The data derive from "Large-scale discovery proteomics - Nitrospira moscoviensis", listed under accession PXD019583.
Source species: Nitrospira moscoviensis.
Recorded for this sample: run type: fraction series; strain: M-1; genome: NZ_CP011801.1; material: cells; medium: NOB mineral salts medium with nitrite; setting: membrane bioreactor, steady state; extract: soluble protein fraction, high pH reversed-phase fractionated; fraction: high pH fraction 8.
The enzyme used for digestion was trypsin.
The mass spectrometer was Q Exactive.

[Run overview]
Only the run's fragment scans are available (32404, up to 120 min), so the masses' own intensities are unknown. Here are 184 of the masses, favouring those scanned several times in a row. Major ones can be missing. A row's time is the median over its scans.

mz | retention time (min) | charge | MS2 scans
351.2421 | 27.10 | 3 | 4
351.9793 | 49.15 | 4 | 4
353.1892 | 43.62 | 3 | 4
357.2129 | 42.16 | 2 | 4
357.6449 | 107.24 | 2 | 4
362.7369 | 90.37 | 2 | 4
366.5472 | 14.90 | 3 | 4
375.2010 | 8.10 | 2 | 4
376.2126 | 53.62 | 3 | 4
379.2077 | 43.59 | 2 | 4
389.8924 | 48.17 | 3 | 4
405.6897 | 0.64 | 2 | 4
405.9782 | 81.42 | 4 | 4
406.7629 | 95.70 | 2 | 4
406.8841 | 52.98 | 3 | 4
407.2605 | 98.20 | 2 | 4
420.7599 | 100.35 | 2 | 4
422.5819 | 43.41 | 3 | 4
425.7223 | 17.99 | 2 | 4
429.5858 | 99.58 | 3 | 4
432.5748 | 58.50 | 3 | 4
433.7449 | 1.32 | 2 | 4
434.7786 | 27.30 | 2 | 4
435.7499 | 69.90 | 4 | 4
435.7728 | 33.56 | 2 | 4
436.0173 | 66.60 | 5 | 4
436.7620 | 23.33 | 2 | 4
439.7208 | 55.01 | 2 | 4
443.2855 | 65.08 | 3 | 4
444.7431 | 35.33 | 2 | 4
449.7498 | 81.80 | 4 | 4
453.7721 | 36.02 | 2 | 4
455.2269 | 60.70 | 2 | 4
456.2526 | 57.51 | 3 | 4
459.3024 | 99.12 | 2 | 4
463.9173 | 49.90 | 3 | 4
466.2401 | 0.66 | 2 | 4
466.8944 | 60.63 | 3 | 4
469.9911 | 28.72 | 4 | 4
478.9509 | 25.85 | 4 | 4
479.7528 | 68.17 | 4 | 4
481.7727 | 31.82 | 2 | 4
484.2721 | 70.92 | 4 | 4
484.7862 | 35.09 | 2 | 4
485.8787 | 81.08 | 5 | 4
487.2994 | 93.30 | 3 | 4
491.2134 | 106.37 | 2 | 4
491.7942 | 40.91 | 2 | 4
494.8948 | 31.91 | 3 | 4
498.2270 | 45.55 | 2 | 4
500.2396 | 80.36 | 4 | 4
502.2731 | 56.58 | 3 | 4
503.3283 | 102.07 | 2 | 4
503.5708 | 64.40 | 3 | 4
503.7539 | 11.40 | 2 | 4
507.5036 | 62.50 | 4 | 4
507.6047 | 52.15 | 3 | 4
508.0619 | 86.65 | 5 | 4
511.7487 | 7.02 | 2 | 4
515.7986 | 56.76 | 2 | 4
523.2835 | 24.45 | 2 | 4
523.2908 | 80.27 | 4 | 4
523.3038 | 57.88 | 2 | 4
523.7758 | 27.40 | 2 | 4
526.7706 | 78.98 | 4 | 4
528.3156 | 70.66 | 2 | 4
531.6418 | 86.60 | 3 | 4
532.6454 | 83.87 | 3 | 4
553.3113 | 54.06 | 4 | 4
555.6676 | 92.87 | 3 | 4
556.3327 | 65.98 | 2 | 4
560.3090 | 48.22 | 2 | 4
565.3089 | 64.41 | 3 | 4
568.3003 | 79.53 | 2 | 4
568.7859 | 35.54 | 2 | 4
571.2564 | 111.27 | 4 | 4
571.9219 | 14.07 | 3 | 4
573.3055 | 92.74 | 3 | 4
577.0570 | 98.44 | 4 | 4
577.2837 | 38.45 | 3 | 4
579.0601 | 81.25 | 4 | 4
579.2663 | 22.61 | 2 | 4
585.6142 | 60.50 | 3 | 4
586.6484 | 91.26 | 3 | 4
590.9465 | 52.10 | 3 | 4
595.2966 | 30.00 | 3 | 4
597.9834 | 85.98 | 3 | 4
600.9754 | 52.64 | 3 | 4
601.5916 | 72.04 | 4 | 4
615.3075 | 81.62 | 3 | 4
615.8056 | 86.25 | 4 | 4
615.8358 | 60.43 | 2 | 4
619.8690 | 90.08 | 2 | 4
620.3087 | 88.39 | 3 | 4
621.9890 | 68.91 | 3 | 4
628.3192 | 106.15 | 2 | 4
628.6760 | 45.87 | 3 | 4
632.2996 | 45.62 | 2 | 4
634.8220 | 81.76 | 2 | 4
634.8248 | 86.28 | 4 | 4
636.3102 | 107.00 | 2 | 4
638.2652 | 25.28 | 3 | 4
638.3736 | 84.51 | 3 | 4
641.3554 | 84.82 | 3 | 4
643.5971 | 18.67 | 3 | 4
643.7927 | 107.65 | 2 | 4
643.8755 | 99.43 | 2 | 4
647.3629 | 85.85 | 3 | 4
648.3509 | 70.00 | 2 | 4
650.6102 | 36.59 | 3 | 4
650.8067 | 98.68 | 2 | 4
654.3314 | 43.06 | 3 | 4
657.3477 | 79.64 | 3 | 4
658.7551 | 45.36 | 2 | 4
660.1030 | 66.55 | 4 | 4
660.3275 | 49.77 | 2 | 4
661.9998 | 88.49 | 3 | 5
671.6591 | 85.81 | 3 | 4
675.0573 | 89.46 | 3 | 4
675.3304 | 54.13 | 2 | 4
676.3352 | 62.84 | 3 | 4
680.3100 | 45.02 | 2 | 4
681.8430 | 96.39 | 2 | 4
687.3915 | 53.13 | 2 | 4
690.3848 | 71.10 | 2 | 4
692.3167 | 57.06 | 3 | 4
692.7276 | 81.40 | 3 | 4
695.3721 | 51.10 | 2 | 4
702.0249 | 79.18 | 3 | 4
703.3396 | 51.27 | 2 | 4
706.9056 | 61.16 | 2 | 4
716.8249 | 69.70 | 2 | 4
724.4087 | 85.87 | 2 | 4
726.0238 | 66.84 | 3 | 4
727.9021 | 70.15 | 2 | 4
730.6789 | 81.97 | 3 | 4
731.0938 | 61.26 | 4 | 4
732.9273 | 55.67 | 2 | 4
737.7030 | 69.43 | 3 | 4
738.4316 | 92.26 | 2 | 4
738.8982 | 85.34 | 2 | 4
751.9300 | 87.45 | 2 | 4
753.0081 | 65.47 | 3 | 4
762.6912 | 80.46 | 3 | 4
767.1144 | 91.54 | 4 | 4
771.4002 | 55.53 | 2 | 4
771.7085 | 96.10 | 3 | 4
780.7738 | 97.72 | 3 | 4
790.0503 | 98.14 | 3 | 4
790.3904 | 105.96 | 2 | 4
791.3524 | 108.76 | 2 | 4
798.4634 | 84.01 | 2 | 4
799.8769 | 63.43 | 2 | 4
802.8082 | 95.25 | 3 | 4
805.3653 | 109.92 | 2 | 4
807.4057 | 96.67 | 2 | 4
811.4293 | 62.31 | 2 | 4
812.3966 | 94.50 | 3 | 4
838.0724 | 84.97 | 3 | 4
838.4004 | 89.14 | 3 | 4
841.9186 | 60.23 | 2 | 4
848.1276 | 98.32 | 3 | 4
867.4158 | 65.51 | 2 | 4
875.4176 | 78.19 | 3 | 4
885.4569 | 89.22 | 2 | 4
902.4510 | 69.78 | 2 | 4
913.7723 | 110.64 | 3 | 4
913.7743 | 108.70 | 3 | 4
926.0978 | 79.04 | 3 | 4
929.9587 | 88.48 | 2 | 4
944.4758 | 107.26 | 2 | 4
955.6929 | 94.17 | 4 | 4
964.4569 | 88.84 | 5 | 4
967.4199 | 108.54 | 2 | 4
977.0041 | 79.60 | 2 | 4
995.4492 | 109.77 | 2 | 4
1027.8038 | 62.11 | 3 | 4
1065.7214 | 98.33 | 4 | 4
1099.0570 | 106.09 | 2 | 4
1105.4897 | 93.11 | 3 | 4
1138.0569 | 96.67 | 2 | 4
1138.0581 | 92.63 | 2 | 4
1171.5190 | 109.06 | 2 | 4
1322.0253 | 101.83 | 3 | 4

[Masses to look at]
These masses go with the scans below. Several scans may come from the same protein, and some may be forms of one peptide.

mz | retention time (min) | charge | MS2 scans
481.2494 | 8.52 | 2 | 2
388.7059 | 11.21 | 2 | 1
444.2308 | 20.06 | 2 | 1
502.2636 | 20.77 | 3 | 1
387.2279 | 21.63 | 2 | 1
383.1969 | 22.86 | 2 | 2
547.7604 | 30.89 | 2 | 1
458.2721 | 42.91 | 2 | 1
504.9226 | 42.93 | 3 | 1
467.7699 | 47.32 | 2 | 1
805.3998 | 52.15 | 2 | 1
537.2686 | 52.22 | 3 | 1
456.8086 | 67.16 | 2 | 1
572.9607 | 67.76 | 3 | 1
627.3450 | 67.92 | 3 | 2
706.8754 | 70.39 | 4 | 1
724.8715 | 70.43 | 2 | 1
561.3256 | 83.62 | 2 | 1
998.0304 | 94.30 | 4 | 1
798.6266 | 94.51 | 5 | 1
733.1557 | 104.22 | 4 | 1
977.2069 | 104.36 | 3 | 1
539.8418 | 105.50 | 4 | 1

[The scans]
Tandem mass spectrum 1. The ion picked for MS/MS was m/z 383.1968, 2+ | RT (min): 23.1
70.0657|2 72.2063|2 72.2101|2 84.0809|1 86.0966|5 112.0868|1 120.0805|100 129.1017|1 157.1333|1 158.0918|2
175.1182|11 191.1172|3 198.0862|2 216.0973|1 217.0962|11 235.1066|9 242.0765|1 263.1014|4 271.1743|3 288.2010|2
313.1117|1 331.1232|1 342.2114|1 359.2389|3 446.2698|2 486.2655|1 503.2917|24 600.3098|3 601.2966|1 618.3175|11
Matched peaks: y1 (175.1182), y2 (288.2010), y3 (359.2389), y4 (446.2698), y5 (503.2917), y6 (618.3175), b2 (263.1014), y1-17 (158.0918), y2-17 (271.1743), y3-17 (342.2114), y5-17 (486.2655), y6-18 (600.3098), y6-17 (601.2966), a2 (235.1066), internal-GSA-18 (198.0862), internal-GSA (216.0973), internal-DGSA (331.1232), immonium L/I (86.0966), immonium R-17 (112.0868), immonium F (120.0805)
Possible identities:
#1 FDGSALR - confident

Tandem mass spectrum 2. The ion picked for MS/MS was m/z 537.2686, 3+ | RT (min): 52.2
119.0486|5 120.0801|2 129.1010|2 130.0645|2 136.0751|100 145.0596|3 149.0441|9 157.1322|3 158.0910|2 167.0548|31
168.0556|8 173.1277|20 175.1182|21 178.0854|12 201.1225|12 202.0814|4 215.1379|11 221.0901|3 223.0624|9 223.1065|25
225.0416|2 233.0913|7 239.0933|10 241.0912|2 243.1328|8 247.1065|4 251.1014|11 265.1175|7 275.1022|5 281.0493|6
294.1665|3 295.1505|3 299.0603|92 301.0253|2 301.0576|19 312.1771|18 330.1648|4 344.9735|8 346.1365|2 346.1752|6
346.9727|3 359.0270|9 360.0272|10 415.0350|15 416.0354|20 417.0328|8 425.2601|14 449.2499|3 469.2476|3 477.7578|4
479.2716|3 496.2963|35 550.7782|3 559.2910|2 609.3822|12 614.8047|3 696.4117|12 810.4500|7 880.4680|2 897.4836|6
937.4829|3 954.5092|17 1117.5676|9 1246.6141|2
Matched peaks: y1 (175.1182), y2 (312.1771), y3 (425.2601), y4 (496.2963), y5 (609.3822), y6 (696.4117), y7 (810.4500), y8 (897.4836), y8^2 (449.2499), y9 (954.5092), y9^2 (477.7578), y10 (1117.5676), y10^2 (559.2910), y11 (1246.6141), b2 (251.1014), y1-17 (158.0910), y2-18 (294.1665), y2-17 (295.1505), y4-17 (479.2716), y8-17 (880.4680), y9-17 (937.4829), y9-17^2 (469.2476), y10-17^2 (550.7782), y11-18^2 (614.8047), b2-18 (233.0913), b3-18 (346.1752), a2 (223.1065), internal-GS (145.0596), internal-SL-28 (173.1277), internal-SL (201.1225), internal-SN (202.0814), internal-LE-28 (215.1379), internal-YG (221.0901), internal-LE (243.1328), internal-SLE (330.1648), internal-GSNS (346.1365), immonium Y (136.0751)
Possible identities:
#1 YSLEYGSNSLAIHR - confident

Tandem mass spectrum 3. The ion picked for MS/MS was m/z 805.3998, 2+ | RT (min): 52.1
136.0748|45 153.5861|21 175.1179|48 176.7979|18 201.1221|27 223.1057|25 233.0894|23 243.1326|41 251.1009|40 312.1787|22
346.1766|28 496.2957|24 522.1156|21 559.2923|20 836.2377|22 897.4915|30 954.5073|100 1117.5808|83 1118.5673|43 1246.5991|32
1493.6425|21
The same neutral mass as scan 2, in a different charge state and at about the same time. The peaks in common include scan 2's y1, y2, y4, y8, y9, y10, y10^2 and y11.
Matched peaks: y1 (175.1179), y2 (312.1787), y4 (496.2957), y8 (897.4915), y9 (954.5073), y10 (1117.5808), y10^2 (559.2923), y11 (1246.5991), b2 (251.1009), b2-18 (233.0894), b3-18 (346.1766), a2 (223.1057), internal-SL (201.1221), internal-LE (243.1326), immonium Y (136.0748)
Possible identities:
#1 YSLEYGSNSLAIHR - confident

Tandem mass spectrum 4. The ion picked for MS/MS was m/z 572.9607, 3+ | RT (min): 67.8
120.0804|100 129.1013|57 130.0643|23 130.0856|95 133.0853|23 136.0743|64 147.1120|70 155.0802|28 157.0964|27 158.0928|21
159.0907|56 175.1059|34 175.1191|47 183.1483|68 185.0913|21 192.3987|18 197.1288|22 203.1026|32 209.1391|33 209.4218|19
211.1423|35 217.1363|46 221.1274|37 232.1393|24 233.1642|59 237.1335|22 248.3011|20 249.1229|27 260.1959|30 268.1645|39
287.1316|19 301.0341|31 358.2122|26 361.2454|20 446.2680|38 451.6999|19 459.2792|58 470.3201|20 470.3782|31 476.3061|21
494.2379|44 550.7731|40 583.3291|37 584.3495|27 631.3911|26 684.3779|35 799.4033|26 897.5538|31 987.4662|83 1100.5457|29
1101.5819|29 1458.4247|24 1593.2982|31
Matched peaks: y1 (175.1191), y4 (446.2680), y5 (583.3291), y6 (684.3779), y7 (799.4033), y9 (987.4662), y9^2 (494.2379), y10 (1100.5457), y10^2 (550.7731), b2 (203.1026), y1-17 (158.0928), y3-17 (358.2122), b2-18 (185.0913), a2 (175.1059), internal-GPL (268.1645), immonium F (120.0804)
Possible identities:
#1 TTGPLFLGMDTHALSR - confident

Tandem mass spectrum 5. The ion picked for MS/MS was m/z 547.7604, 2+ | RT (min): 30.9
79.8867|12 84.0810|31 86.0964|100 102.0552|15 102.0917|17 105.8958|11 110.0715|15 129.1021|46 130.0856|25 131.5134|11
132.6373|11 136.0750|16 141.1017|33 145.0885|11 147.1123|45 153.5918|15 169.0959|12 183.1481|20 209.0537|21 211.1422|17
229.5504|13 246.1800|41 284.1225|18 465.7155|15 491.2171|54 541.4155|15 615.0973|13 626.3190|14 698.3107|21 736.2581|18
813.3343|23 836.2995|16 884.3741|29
Matched peaks: y1 (147.1123), y2 (246.1800), y5 (698.3107), y6 (813.3343), y7 (884.3741), y8^2 (491.2171), b2 (211.1422), y1-18 (129.1021), y1-17 (130.0856), a2 (183.1481), internal-PA-28 (141.1017), internal-PA (169.0959), internal-PAD (284.1225), internal-PADC[Carbamidomethyl]YE (736.2581), immonium K-17 (84.0810), immonium L/I (86.0964), immonium E (102.0552), immonium Y (136.0750)
Possible identities:
#1 LPADC[Carbamidomethyl]YEVK - confident

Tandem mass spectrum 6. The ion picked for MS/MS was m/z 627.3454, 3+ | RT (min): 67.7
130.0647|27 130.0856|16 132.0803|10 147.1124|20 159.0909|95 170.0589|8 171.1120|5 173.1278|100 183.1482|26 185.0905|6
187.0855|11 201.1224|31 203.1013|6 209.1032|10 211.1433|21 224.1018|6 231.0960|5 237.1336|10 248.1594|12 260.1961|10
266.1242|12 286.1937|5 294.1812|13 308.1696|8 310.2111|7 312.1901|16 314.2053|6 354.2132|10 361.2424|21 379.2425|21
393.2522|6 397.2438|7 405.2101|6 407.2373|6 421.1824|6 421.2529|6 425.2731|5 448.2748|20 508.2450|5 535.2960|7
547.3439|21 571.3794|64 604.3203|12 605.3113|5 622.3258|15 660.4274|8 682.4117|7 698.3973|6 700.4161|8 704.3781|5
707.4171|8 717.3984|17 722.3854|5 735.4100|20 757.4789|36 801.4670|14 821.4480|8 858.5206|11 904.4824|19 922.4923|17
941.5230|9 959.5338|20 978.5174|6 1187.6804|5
Matched peaks: y1 (147.1124), y2 (260.1961), y3 (361.2424), y5 (571.3794), y5^2 (286.1937), y6 (700.4161), y7 (801.4670), y9 (959.5338), b2 (171.1120), b4 (407.2373), b5 (535.2960), b6 (622.3258), b7 (735.4100), b9 (978.5174), y1-17 (130.0856), y6-18 (682.4117), y9-18 (941.5230), b6-18 (604.3203), b7-18 (717.3984), a4 (379.2425), a7 (707.4171), internal-PL-28 (183.1482), internal-TT-18 (185.0905), internal-TT (203.1013), internal-PL (211.1433), internal-TE (231.0960), internal-VH (237.1336), internal-HQ (266.1242), internal-PLT-18 (294.1812), internal-PLT (312.1901), internal-PLTL (425.2731), immonium W (159.0909)
Possible identities:
#1 LGVHQSLWGTTEPLTLK - confident
Further peaks fit a co-eluting peptide: SLIAVHAETVTPIVSLTK [z=3] - b2 (201.1224), y2 (248.1594), b3 (314.2053), y4 (448.2748), y5 (547.3439), y6 (660.4274), y7 (757.4789), b8 (821.4480), y8 (858.5206), b9 (922.4923), y11 (1187.6804)

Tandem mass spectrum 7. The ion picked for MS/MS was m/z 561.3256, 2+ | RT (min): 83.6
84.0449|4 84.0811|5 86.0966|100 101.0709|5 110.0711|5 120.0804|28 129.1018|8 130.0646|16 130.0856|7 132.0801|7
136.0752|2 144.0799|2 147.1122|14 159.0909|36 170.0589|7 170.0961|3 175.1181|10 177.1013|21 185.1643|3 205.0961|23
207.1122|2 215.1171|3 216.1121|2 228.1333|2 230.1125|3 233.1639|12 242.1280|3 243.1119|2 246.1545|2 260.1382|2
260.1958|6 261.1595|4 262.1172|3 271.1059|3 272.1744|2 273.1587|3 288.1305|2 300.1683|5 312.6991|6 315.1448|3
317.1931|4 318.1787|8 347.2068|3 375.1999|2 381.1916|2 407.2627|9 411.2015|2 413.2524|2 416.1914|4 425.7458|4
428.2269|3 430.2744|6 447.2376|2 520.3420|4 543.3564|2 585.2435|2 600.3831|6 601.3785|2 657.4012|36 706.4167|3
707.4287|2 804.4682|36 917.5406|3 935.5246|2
Matched peaks: y1 (175.1181), y2 (246.1545), y3 (317.1931), y4 (430.2744), y5 (543.3564), y6 (600.3831), y7 (657.4012), y8 (804.4682), b2 (205.0961), b3 (318.1787), y4-17 (413.2524), b3-18 (300.1683), b4-18 (447.2376), a2 (177.1013), internal-GGI (228.1333), internal-FI-28 (233.1639), internal-FI (261.1595), internal-FGG (262.1172), internal-IFGG (375.1999), immonium L/I (86.0966), immonium F (120.0804)
Possible identities:
#1 GFIFGGILAAR - confident

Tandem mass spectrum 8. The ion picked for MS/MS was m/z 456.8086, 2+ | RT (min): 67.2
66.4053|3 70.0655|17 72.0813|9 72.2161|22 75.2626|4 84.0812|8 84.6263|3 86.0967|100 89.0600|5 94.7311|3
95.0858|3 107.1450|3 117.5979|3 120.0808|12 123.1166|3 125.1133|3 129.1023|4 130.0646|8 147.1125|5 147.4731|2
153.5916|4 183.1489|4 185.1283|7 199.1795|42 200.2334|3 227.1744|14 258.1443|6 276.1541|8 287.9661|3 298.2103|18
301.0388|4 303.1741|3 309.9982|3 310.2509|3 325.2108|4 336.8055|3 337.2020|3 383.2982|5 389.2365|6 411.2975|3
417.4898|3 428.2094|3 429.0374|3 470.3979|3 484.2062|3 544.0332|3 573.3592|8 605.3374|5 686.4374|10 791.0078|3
Matched peaks: y1 (147.1125), y2 (276.1541), y3 (389.2365), y5 (573.3592), y6 (686.4374), b2 (227.1744), b4 (411.2975), y1-18 (129.1023), y2-18 (258.1443), a2 (199.1795), a4 (383.2982), internal-LA (185.1283), internal-LLA (298.2103), immonium K-17 (84.0812), immonium L/I (86.0967)
Possible identities:
#1 LLLALIEK - confident

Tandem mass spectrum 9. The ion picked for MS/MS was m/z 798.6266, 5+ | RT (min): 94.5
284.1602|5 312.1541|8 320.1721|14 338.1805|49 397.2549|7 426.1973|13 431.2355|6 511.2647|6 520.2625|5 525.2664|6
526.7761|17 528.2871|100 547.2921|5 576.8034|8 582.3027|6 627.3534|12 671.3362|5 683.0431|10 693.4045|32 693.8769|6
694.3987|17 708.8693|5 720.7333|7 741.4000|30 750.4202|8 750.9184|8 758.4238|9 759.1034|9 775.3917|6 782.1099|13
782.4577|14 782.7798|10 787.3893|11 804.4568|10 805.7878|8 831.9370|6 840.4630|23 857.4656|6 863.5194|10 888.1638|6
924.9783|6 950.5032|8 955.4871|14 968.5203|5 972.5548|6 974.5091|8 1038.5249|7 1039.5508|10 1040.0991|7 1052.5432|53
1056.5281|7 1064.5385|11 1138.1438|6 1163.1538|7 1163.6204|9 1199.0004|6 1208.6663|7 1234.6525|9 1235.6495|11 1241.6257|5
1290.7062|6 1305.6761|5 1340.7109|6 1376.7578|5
Matched peaks: y3 (431.2355), y4 (528.2871), y5 (627.3534), y6 (741.4000), y7 (840.4630), y8 (955.4871), y9 (1052.5432), y9^2 (526.7761), y13^2 (787.3893), b3 (338.1805), b10 (972.5548), b14^2 (693.8769), b15^2 (750.4202), b17^2 (857.4656), b20^3 (683.0431), b21^3 (720.7333), b22^3 (758.4238), b23^3 (782.1099), b24^3 (805.7878), y4-17 (511.2647), b3-18 (320.1721), internal-PVS (284.1602), internal-DVP (312.1541), internal-PDVN (426.1973), internal-PDVNV (525.2664), b15^2+i (750.9184)
Possible identities:
#1 SLHPLAGKPAPVSMLVDVPHLLAAYTEQPDVNVPQQR at M+1 - confident

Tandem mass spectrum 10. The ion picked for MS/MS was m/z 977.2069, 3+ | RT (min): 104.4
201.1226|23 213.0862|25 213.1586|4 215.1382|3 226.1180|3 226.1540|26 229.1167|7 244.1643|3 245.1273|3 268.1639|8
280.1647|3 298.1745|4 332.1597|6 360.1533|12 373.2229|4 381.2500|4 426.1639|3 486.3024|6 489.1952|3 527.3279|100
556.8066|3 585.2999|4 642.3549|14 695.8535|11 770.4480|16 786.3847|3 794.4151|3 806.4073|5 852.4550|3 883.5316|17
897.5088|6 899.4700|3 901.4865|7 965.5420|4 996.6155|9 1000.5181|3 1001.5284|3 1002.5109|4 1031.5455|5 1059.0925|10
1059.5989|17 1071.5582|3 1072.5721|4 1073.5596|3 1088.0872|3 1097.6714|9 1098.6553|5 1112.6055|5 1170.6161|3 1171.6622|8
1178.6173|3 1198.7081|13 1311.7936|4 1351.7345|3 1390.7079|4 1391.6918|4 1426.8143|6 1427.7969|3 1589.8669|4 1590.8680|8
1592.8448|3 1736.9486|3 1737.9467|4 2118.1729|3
Matched peaks: y5 (527.3279), y6 (642.3549), y7 (770.4480), y8 (883.5316), y9 (996.6155), y10 (1097.6714), y11 (1198.7081), y12 (1311.7936), y13 (1426.8143), y14 (1589.8669), y15 (1736.9486), y19^2 (1059.0925), y21^2 (1171.6622), b2 (229.1167), a2 (201.1226), a3 (298.1745), internal-PD (213.0862), internal-IT (215.1382), internal-PK (226.1540), internal-FP (245.1273), internal-PGI (268.1639), internal-PDF (360.1533), internal-FPK (373.2229), internal-PGIL (381.2500), internal-FYD (426.1639), internal-PDFPK (585.2999), y19^2+i (1059.5989), y15+i (1737.9467)
Possible identities:
#1 EVPDFPKPGILFYDITTLLKDPAALR - confident

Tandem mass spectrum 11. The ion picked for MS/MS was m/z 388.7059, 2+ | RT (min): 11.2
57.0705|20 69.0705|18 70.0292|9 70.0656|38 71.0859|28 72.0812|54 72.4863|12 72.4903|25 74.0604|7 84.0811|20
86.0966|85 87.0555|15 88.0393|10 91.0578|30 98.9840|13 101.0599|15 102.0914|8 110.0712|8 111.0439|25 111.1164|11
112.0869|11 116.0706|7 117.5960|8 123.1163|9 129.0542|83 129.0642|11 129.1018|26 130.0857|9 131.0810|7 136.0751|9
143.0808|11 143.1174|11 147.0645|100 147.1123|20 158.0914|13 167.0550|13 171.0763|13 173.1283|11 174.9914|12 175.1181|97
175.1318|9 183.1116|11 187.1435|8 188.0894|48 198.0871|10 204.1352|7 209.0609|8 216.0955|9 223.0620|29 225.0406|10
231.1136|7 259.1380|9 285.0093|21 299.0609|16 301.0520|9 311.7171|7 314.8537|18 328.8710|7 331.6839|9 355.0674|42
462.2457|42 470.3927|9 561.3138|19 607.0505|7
Matched peaks: y1 (175.1181), y4 (462.2457), y5 (561.3138), y6^2 (331.6839), b2 (216.0955), y1-17 (158.0914), b2-18 (198.0871), a1 (87.0555), immonium V (72.0812), immonium T (74.0604), immonium R-17 (112.0869)
Possible identities:
#1 NTVMVGR - probable

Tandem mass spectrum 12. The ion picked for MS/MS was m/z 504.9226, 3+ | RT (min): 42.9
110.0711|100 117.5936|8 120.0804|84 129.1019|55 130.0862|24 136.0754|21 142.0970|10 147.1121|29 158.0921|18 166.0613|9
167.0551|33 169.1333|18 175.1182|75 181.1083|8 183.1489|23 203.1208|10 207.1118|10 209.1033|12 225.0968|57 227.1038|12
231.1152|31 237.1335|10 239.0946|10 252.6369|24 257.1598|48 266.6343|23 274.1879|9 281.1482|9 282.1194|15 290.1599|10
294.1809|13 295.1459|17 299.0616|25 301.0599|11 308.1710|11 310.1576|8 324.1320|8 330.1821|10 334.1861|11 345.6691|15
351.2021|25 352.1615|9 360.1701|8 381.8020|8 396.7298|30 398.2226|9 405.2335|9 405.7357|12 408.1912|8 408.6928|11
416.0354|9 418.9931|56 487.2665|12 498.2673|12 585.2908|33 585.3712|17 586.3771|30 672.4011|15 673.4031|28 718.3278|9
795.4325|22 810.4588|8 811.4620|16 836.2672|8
Matched peaks: y1 (147.1121), y2 (294.1809), y3 (351.2021), y4 (498.2673), y7 (795.4325), y7^2 (398.2226), b2 (225.0968), b3 (282.1194), b5^2 (266.6343), b6^2 (295.1459), b7 (718.3278), b8^2 (408.1912), y1-18 (129.1019), y1-17 (130.0862), internal-HGI (308.1710), internal-HGE (324.1320), immonium H (110.0711), immonium F (120.0804)
Possible identities:
#1 SHGIHGEPISFGFK - confident

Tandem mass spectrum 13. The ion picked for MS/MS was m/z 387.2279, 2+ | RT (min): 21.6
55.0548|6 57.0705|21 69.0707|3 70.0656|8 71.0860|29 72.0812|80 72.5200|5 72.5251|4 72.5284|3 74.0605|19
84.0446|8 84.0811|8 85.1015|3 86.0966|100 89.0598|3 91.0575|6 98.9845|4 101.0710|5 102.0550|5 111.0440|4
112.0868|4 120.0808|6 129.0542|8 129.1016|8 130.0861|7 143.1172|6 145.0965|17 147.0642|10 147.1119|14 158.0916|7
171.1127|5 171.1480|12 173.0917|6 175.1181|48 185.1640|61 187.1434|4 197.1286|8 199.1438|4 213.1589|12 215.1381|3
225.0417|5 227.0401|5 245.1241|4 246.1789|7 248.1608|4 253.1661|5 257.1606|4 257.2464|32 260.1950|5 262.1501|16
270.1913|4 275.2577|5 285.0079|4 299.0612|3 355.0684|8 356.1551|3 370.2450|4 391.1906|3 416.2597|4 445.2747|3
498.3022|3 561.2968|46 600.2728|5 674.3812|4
Matched peaks: y1 (175.1181), y2 (262.1501), y3 (391.1906), y5 (561.2968), y6 (674.3812), b2 (213.1589), y1-17 (158.0916), y2-17 (245.1241), a2 (185.1640), internal-IG-28 (143.1172), internal-IG (171.1127), immonium V (72.0812), immonium E-18 (84.0446), immonium L/I (86.0966), immonium E (102.0550), immonium R-17 (112.0868)
Possible identities:
#1 VIGIESR - confident

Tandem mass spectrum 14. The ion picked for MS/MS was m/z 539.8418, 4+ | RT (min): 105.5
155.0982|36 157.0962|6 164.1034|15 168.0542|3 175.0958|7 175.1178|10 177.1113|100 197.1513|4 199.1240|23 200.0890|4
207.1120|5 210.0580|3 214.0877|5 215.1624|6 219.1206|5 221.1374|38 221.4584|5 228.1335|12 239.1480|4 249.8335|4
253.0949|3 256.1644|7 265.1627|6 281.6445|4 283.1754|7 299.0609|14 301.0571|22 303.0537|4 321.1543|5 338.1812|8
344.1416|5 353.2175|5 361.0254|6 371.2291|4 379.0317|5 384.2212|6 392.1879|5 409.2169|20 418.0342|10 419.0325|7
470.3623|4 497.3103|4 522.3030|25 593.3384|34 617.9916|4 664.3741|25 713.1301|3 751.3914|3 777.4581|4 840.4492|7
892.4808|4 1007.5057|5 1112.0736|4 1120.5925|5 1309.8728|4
Matched peaks: no assignments
Possible identities: no peptide assigned
Part of the spectrum fits: GVVQILDDLAALAYR [z=3] - b2 (157.0962), y1 (175.1178), b3 (256.1644), y2 (338.1812), b4 (384.2212), y3 (409.2169), b5 (497.3103), y4 (522.3030), y5 (593.3384), y6 (664.3741), y7 (777.4581), b8 (840.4492), y10 (1120.5925)

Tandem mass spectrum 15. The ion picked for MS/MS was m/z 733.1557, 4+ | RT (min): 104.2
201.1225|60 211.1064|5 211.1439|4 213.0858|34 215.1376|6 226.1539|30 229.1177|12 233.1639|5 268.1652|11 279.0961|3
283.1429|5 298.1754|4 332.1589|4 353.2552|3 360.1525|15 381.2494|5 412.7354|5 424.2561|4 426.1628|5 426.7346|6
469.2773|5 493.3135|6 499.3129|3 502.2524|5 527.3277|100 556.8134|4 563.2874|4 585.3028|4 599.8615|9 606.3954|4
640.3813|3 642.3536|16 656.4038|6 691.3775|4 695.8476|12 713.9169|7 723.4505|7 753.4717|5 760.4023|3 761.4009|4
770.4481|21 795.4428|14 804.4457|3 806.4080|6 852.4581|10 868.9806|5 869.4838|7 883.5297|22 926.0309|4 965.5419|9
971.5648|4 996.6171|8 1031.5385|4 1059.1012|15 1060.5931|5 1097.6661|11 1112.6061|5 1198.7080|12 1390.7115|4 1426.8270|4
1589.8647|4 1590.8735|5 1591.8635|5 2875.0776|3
The same neutral mass as scan 10, in a different charge state and at about the same time. The peaks in common include scan 10's y7, y8, y9, y10, y11, y13, y14 and y19^2.
Matched peaks: y5 (527.3277), y6 (642.3536), y7 (770.4481), y8 (883.5297), y9 (996.6171), y10 (1097.6661), y11 (1198.7080), y11^2 (599.8615), y12^2 (656.4038), y13 (1426.8270), y13^2 (713.9169), y14 (1589.8647), y14^2 (795.4428), y15^2 (868.9806), y19^2 (1059.1012), b2 (229.1177), b2-18 (211.1064), a2 (201.1225), a3 (298.1754), internal-PD (213.0858), internal-IT (215.1376), internal-PK (226.1539), internal-PGI (268.1652), internal-YD (279.0961), internal-PDF (360.1525), internal-PGIL (381.2494), internal-FYD (426.1628), internal-PKPGI (493.3135), internal-PDFPK (585.3028), internal-PKPGIL (606.3954), internal-PGILFY (691.3775), y15^2+i (869.4838), y14+i (1590.8735), y14+2i (1591.8635)
Possible identities:
#1 EVPDFPKPGILFYDITTLLKDPAALR - confident

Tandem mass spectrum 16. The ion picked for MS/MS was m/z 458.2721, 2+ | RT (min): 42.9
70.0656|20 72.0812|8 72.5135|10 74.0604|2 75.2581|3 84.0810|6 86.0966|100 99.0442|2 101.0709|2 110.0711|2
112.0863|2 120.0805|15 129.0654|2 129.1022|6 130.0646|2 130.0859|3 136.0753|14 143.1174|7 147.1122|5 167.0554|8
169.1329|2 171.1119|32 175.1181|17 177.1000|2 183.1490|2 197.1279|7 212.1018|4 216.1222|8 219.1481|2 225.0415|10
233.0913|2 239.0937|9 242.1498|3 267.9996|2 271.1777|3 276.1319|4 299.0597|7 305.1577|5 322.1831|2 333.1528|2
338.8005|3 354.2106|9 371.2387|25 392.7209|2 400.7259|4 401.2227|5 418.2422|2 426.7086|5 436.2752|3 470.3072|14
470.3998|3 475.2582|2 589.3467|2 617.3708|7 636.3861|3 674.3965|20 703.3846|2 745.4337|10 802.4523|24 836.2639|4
Matched peaks: y1 (175.1181), y3 (371.2387), y4 (470.3072), y5 (617.3708), y6 (674.3965), y7 (745.4337), y8 (802.4523), b2 (171.1119), b3 (242.1498), y3-17 (354.2106), a2 (143.1174), internal-GA-28 (101.0709), internal-GA (129.0654), internal-VP-28 (169.1329), internal-VP (197.1279), internal-AGF (276.1319), internal-GAGF (333.1528), immonium P (70.0656), immonium V (72.0812), immonium L/I (86.0966), immonium R-17 (112.0863), immonium F (120.0805)
Possible identities:
#1 LGAGFVPVR - confident

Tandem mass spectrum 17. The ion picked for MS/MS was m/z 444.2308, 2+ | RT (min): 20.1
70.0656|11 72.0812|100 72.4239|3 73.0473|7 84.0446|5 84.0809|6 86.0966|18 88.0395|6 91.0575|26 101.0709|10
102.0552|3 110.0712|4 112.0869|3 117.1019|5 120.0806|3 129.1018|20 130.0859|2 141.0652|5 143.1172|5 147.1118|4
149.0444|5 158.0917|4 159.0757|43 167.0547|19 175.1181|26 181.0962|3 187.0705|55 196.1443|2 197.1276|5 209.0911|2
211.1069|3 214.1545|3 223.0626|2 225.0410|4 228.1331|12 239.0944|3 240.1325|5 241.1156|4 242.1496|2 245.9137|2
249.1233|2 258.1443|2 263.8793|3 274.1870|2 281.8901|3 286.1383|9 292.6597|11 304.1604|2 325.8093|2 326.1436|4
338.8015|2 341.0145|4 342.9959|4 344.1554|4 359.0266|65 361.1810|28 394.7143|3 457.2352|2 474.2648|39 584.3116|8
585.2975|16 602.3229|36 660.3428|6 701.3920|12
Matched peaks: y1 (175.1181), y2 (304.1604), y3 (361.1810), y4 (474.2648), y5 (602.3229), y6 (701.3920), b2 (187.0705), b3 (286.1383), y1-17 (158.0917), y3-17 (344.1554), y4-17 (457.2352), y5-17 (585.2975), y5-18^2 (292.6597), a1 (88.0395), a2 (159.0757), a3 (258.1443), internal-QI-28 (214.1545), internal-VQ (228.1331), internal-QI (242.1496), immonium V (72.0812), immonium E-18 (84.0446), immonium L/I (86.0966), immonium Q (101.0709), immonium E (102.0552), immonium R-17 (112.0869)
Possible identities:
#1 DAVQIGER - confident

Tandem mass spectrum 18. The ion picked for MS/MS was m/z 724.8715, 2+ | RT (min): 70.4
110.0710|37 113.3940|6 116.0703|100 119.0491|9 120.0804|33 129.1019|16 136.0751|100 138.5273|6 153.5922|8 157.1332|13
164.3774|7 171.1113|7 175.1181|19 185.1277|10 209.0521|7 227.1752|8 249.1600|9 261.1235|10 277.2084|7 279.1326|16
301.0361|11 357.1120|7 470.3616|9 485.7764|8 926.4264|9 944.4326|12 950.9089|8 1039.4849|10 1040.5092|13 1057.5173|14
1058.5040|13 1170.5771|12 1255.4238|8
Matched peaks: y1 (116.0703), y2 (279.1326), b2 (185.1277), b9 (944.4326), b10 (1057.5173), y2-18 (261.1235), b9-18 (926.4264), a2 (157.1332), internal-IL (227.1752), immonium H (110.0710), immonium Y (136.0751)
Possible identities:
#1 LAGYDVHSTILYP - probable

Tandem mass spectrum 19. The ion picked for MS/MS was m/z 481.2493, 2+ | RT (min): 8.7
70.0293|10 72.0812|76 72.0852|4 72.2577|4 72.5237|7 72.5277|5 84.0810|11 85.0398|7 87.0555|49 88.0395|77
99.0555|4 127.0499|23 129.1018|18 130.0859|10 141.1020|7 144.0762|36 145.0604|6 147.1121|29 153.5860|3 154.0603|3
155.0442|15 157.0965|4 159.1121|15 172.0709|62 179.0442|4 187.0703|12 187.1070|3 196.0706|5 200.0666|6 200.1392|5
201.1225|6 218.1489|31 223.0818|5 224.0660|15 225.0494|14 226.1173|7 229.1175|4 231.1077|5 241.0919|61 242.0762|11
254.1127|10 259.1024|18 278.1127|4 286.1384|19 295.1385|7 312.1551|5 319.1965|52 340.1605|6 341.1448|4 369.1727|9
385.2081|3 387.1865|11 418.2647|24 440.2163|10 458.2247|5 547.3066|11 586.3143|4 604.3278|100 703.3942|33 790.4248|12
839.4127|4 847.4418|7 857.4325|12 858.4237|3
Matched peaks: y1 (147.1121), y2 (218.1489), y3 (319.1965), y4 (418.2647), y5 (547.3066), y6 (604.3278), y7 (703.3942), y8 (790.4248), y9 (847.4418), b2 (172.0709), b3 (259.1024), y1-18 (129.1018), y1-17 (130.0859), y2-18 (200.1392), y2-17 (201.1225), y6-18 (586.3143), b2-18 (154.0603), b2-17 (155.0442), b3-18 (241.0919), b3-17 (242.0762), b4-18 (340.1605), b4-17 (341.1448), a1 (87.0555), a2 (144.0762), a3 (231.1077), internal-GS-18 (127.0499), internal-GS (145.0604), internal-VG (157.0965), internal-SV-28 (159.1121), internal-GE (187.0703), internal-SV (187.1070), internal-EV (229.1175), internal-VGE (286.1384), internal-VGEV (385.2081), internal-GEVT (387.1865), immonium V (72.0812), immonium K-17 (84.0810)
Possible identities:
#1 NGSVGEVTAK - confident

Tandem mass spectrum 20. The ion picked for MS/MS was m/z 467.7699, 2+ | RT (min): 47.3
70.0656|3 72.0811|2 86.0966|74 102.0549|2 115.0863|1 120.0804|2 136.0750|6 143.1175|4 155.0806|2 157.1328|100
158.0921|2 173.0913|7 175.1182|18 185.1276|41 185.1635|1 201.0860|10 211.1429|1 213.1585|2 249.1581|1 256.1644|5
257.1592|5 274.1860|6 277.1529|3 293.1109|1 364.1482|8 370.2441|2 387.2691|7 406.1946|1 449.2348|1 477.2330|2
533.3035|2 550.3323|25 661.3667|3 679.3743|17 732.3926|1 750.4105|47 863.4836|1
Matched peaks: y1 (175.1182), y2 (274.1860), y3 (387.2691), y4 (550.3323), y5 (679.3743), y6 (750.4105), b2 (185.1276), b3 (256.1644), y1-17 (158.0921), y2-17 (257.1592), y3-17 (370.2441), y4-17 (533.3035), a2 (157.1328), internal-AE-28 (173.0913), internal-LV-28 (185.1635), internal-AE (201.0860), internal-LV (213.1585), internal-YL-28 (249.1581), internal-YL (277.1529), internal-EY (293.1109), internal-AEY (364.1482), internal-EYL (406.1946), internal-LAEY (477.2330), immonium V (72.0811), immonium L/I (86.0966), immonium E (102.0549), immonium Y (136.0750)
Possible identities:
#1 ALAEYLVR - confident

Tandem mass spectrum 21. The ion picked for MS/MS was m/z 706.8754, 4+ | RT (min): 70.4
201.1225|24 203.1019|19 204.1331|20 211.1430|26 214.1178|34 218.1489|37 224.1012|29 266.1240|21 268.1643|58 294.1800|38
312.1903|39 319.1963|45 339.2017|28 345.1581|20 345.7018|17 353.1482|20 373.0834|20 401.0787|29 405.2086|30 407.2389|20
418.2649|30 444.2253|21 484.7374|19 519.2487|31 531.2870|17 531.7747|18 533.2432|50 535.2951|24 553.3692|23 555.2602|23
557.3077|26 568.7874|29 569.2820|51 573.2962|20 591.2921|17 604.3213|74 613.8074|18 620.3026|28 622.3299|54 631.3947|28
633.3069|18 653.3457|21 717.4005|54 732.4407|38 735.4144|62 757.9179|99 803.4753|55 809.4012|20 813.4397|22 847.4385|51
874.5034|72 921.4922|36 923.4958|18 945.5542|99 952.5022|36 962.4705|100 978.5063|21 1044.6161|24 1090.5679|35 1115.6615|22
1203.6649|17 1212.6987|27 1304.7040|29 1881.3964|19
Matched peaks: y2 (218.1489), y3 (319.1963), y4 (418.2649), y6 (604.3213), y9 (847.4385), y10 (962.4705), y11 (1090.5679), y12 (1203.6649), y13 (1304.7040), y15^2 (757.9179), y18^2 (923.4958), b4 (407.2389), b5 (535.2951), b6 (622.3299), b7 (735.4144), b8 (921.4922), b9 (978.5063), y2-17 (201.1225), y16-18^2 (813.4397), b7-18 (717.4005), b10-18^2 (531.2870), b10-17^2 (531.7747), internal-TT (203.1019), internal-PL (211.1430), internal-HQ (266.1240), internal-PLT-18 (294.1800), internal-PLT (312.1903), internal-SLWG (444.2253), internal-PLTLK (553.3692)
Possible identities:
#1 LGVHQSLWGTTEPLTLKN[Deamidated]GSVGEVTAK at M+1 - probable

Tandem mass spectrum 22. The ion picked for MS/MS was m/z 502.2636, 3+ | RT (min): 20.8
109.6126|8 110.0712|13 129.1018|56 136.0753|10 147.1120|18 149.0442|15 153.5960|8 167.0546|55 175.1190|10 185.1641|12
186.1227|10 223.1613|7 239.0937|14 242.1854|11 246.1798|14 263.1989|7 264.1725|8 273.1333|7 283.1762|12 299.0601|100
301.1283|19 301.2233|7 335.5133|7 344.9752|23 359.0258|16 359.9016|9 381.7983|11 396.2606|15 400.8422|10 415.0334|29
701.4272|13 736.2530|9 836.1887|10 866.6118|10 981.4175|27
Matched peaks: y1 (147.1120), y2 (246.1798), y8 (981.4175), b3 (283.1762), y1-18 (129.1018), immonium Y (136.0753)
Possible identities:
#1 KPGKLPADC[Carbamidomethyl]YEVK - probable

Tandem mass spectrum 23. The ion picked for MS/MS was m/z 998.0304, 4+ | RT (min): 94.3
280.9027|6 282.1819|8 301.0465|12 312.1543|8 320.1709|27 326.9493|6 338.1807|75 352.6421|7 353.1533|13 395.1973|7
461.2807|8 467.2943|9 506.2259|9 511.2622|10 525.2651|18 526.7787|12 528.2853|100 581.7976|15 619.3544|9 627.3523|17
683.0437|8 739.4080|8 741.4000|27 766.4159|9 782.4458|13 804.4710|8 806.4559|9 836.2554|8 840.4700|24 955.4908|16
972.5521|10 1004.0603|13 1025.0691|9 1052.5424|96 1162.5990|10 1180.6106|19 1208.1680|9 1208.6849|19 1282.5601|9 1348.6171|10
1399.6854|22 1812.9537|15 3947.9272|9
Matched peaks: y4 (528.2853), y5 (627.3523), y6 (741.4000), y7 (840.4700), y8 (955.4908), y9 (1052.5424), y9^2 (526.7787), y10 (1180.6106), b3 (338.1807), b6 (619.3544), b8 (804.4710), b10 (972.5521), b20^3 (683.0437), b24^2 (1208.1680), y4-17 (511.2622), y10-18 (1162.5990), y10-18^2 (581.7976), b3-18 (320.1709), internal-PLA (282.1819), internal-DVP (312.1543), internal-PLAGK (467.2943), internal-PDVNV (525.2651)
Possible identities:
#1 SLHPLAGKPAPVSMLVDVPHLLAAYTEQPDVNVPQQR at M+1 - probable

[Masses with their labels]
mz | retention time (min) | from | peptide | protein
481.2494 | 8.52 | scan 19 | NGSVGEVTAK | Lipoprotein (A0A0K2GAH5)
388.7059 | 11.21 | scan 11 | NTVMVGR | purB
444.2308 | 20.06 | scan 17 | DAVQIGER | apt
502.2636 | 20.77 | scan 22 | KPGKLPADC[Carbamidomethyl]YEVK | apt
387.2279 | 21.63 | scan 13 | VIGIESR | apt
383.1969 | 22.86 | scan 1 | FDGSALR | Lipoprotein (A0A0K2GAH5)
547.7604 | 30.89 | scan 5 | LPADC[Carbamidomethyl]YEVK | apt
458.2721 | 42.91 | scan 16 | LGAGFVPVR | apt
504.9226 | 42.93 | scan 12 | SHGIHGEPISFGFK | purB
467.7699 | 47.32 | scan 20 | ALAEYLVR | Lipoprotein (A0A0K2GAH5)
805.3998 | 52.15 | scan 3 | YSLEYGSNSLAIHR | apt
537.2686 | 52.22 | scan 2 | YSLEYGSNSLAIHR | apt
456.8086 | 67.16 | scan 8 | LLLALIEK | purB
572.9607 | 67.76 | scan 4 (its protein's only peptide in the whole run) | TTGPLFLGMDTHALSR | pgm (rests on one peptide)
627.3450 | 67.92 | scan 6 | LGVHQSLWGTTEPLTLK | Lipoprotein (A0A0K2GAH5)
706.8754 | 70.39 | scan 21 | LGVHQSLWGTTEPLTLKN[Deamidated]GSVGEVTAK at M+1 | Lipoprotein (A0A0K2GAH5)
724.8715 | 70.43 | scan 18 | LAGYDVHSTILYP | apt
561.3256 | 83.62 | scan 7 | GFIFGGILAAR | apt
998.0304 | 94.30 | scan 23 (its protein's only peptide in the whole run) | SLHPLAGKPAPVSMLVDVPHLLAAYTEQPDVNVPQQR at M+1 | pgm (rests on one peptide)
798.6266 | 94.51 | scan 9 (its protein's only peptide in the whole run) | SLHPLAGKPAPVSMLVDVPHLLAAYTEQPDVNVPQQR at M+1 | pgm (rests on one peptide)
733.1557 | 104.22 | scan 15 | EVPDFPKPGILFYDITTLLKDPAALR | apt
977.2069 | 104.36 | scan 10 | EVPDFPKPGILFYDITTLLKDPAALR | apt
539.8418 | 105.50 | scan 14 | no label | -

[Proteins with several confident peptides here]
- Scans 1, 6, 19, 20 and 21: 5 peptides of Lipoprotein (NITMOv2_1176, A0A0K2GAH5). These scans cover residues 65-99 and 199-205 of its 207 residues.
- Scans 2, 3, 5, 7, 10, 13, 15, 16, 17, 18 and 22: 9 peptides of Adenine phosphoribosyltransferase (apt, A0A0K2G9E4). These scans cover residues 12-37, 55-116 and 162-174 of its 174 residues.
- Scans 4, 9 and 23: 2 peptides of Phosphoglucomutase (pgm, A0A0K2GD12). These scans cover residues 2-38 and 76-91 of its 547 residues.
- Scans 8, 11 and 12: 3 peptides of Adenylosuccinate lyase (purB, A0A0K2G9V1). These scans cover residues 139-159 and 363-370 of its 450 residues.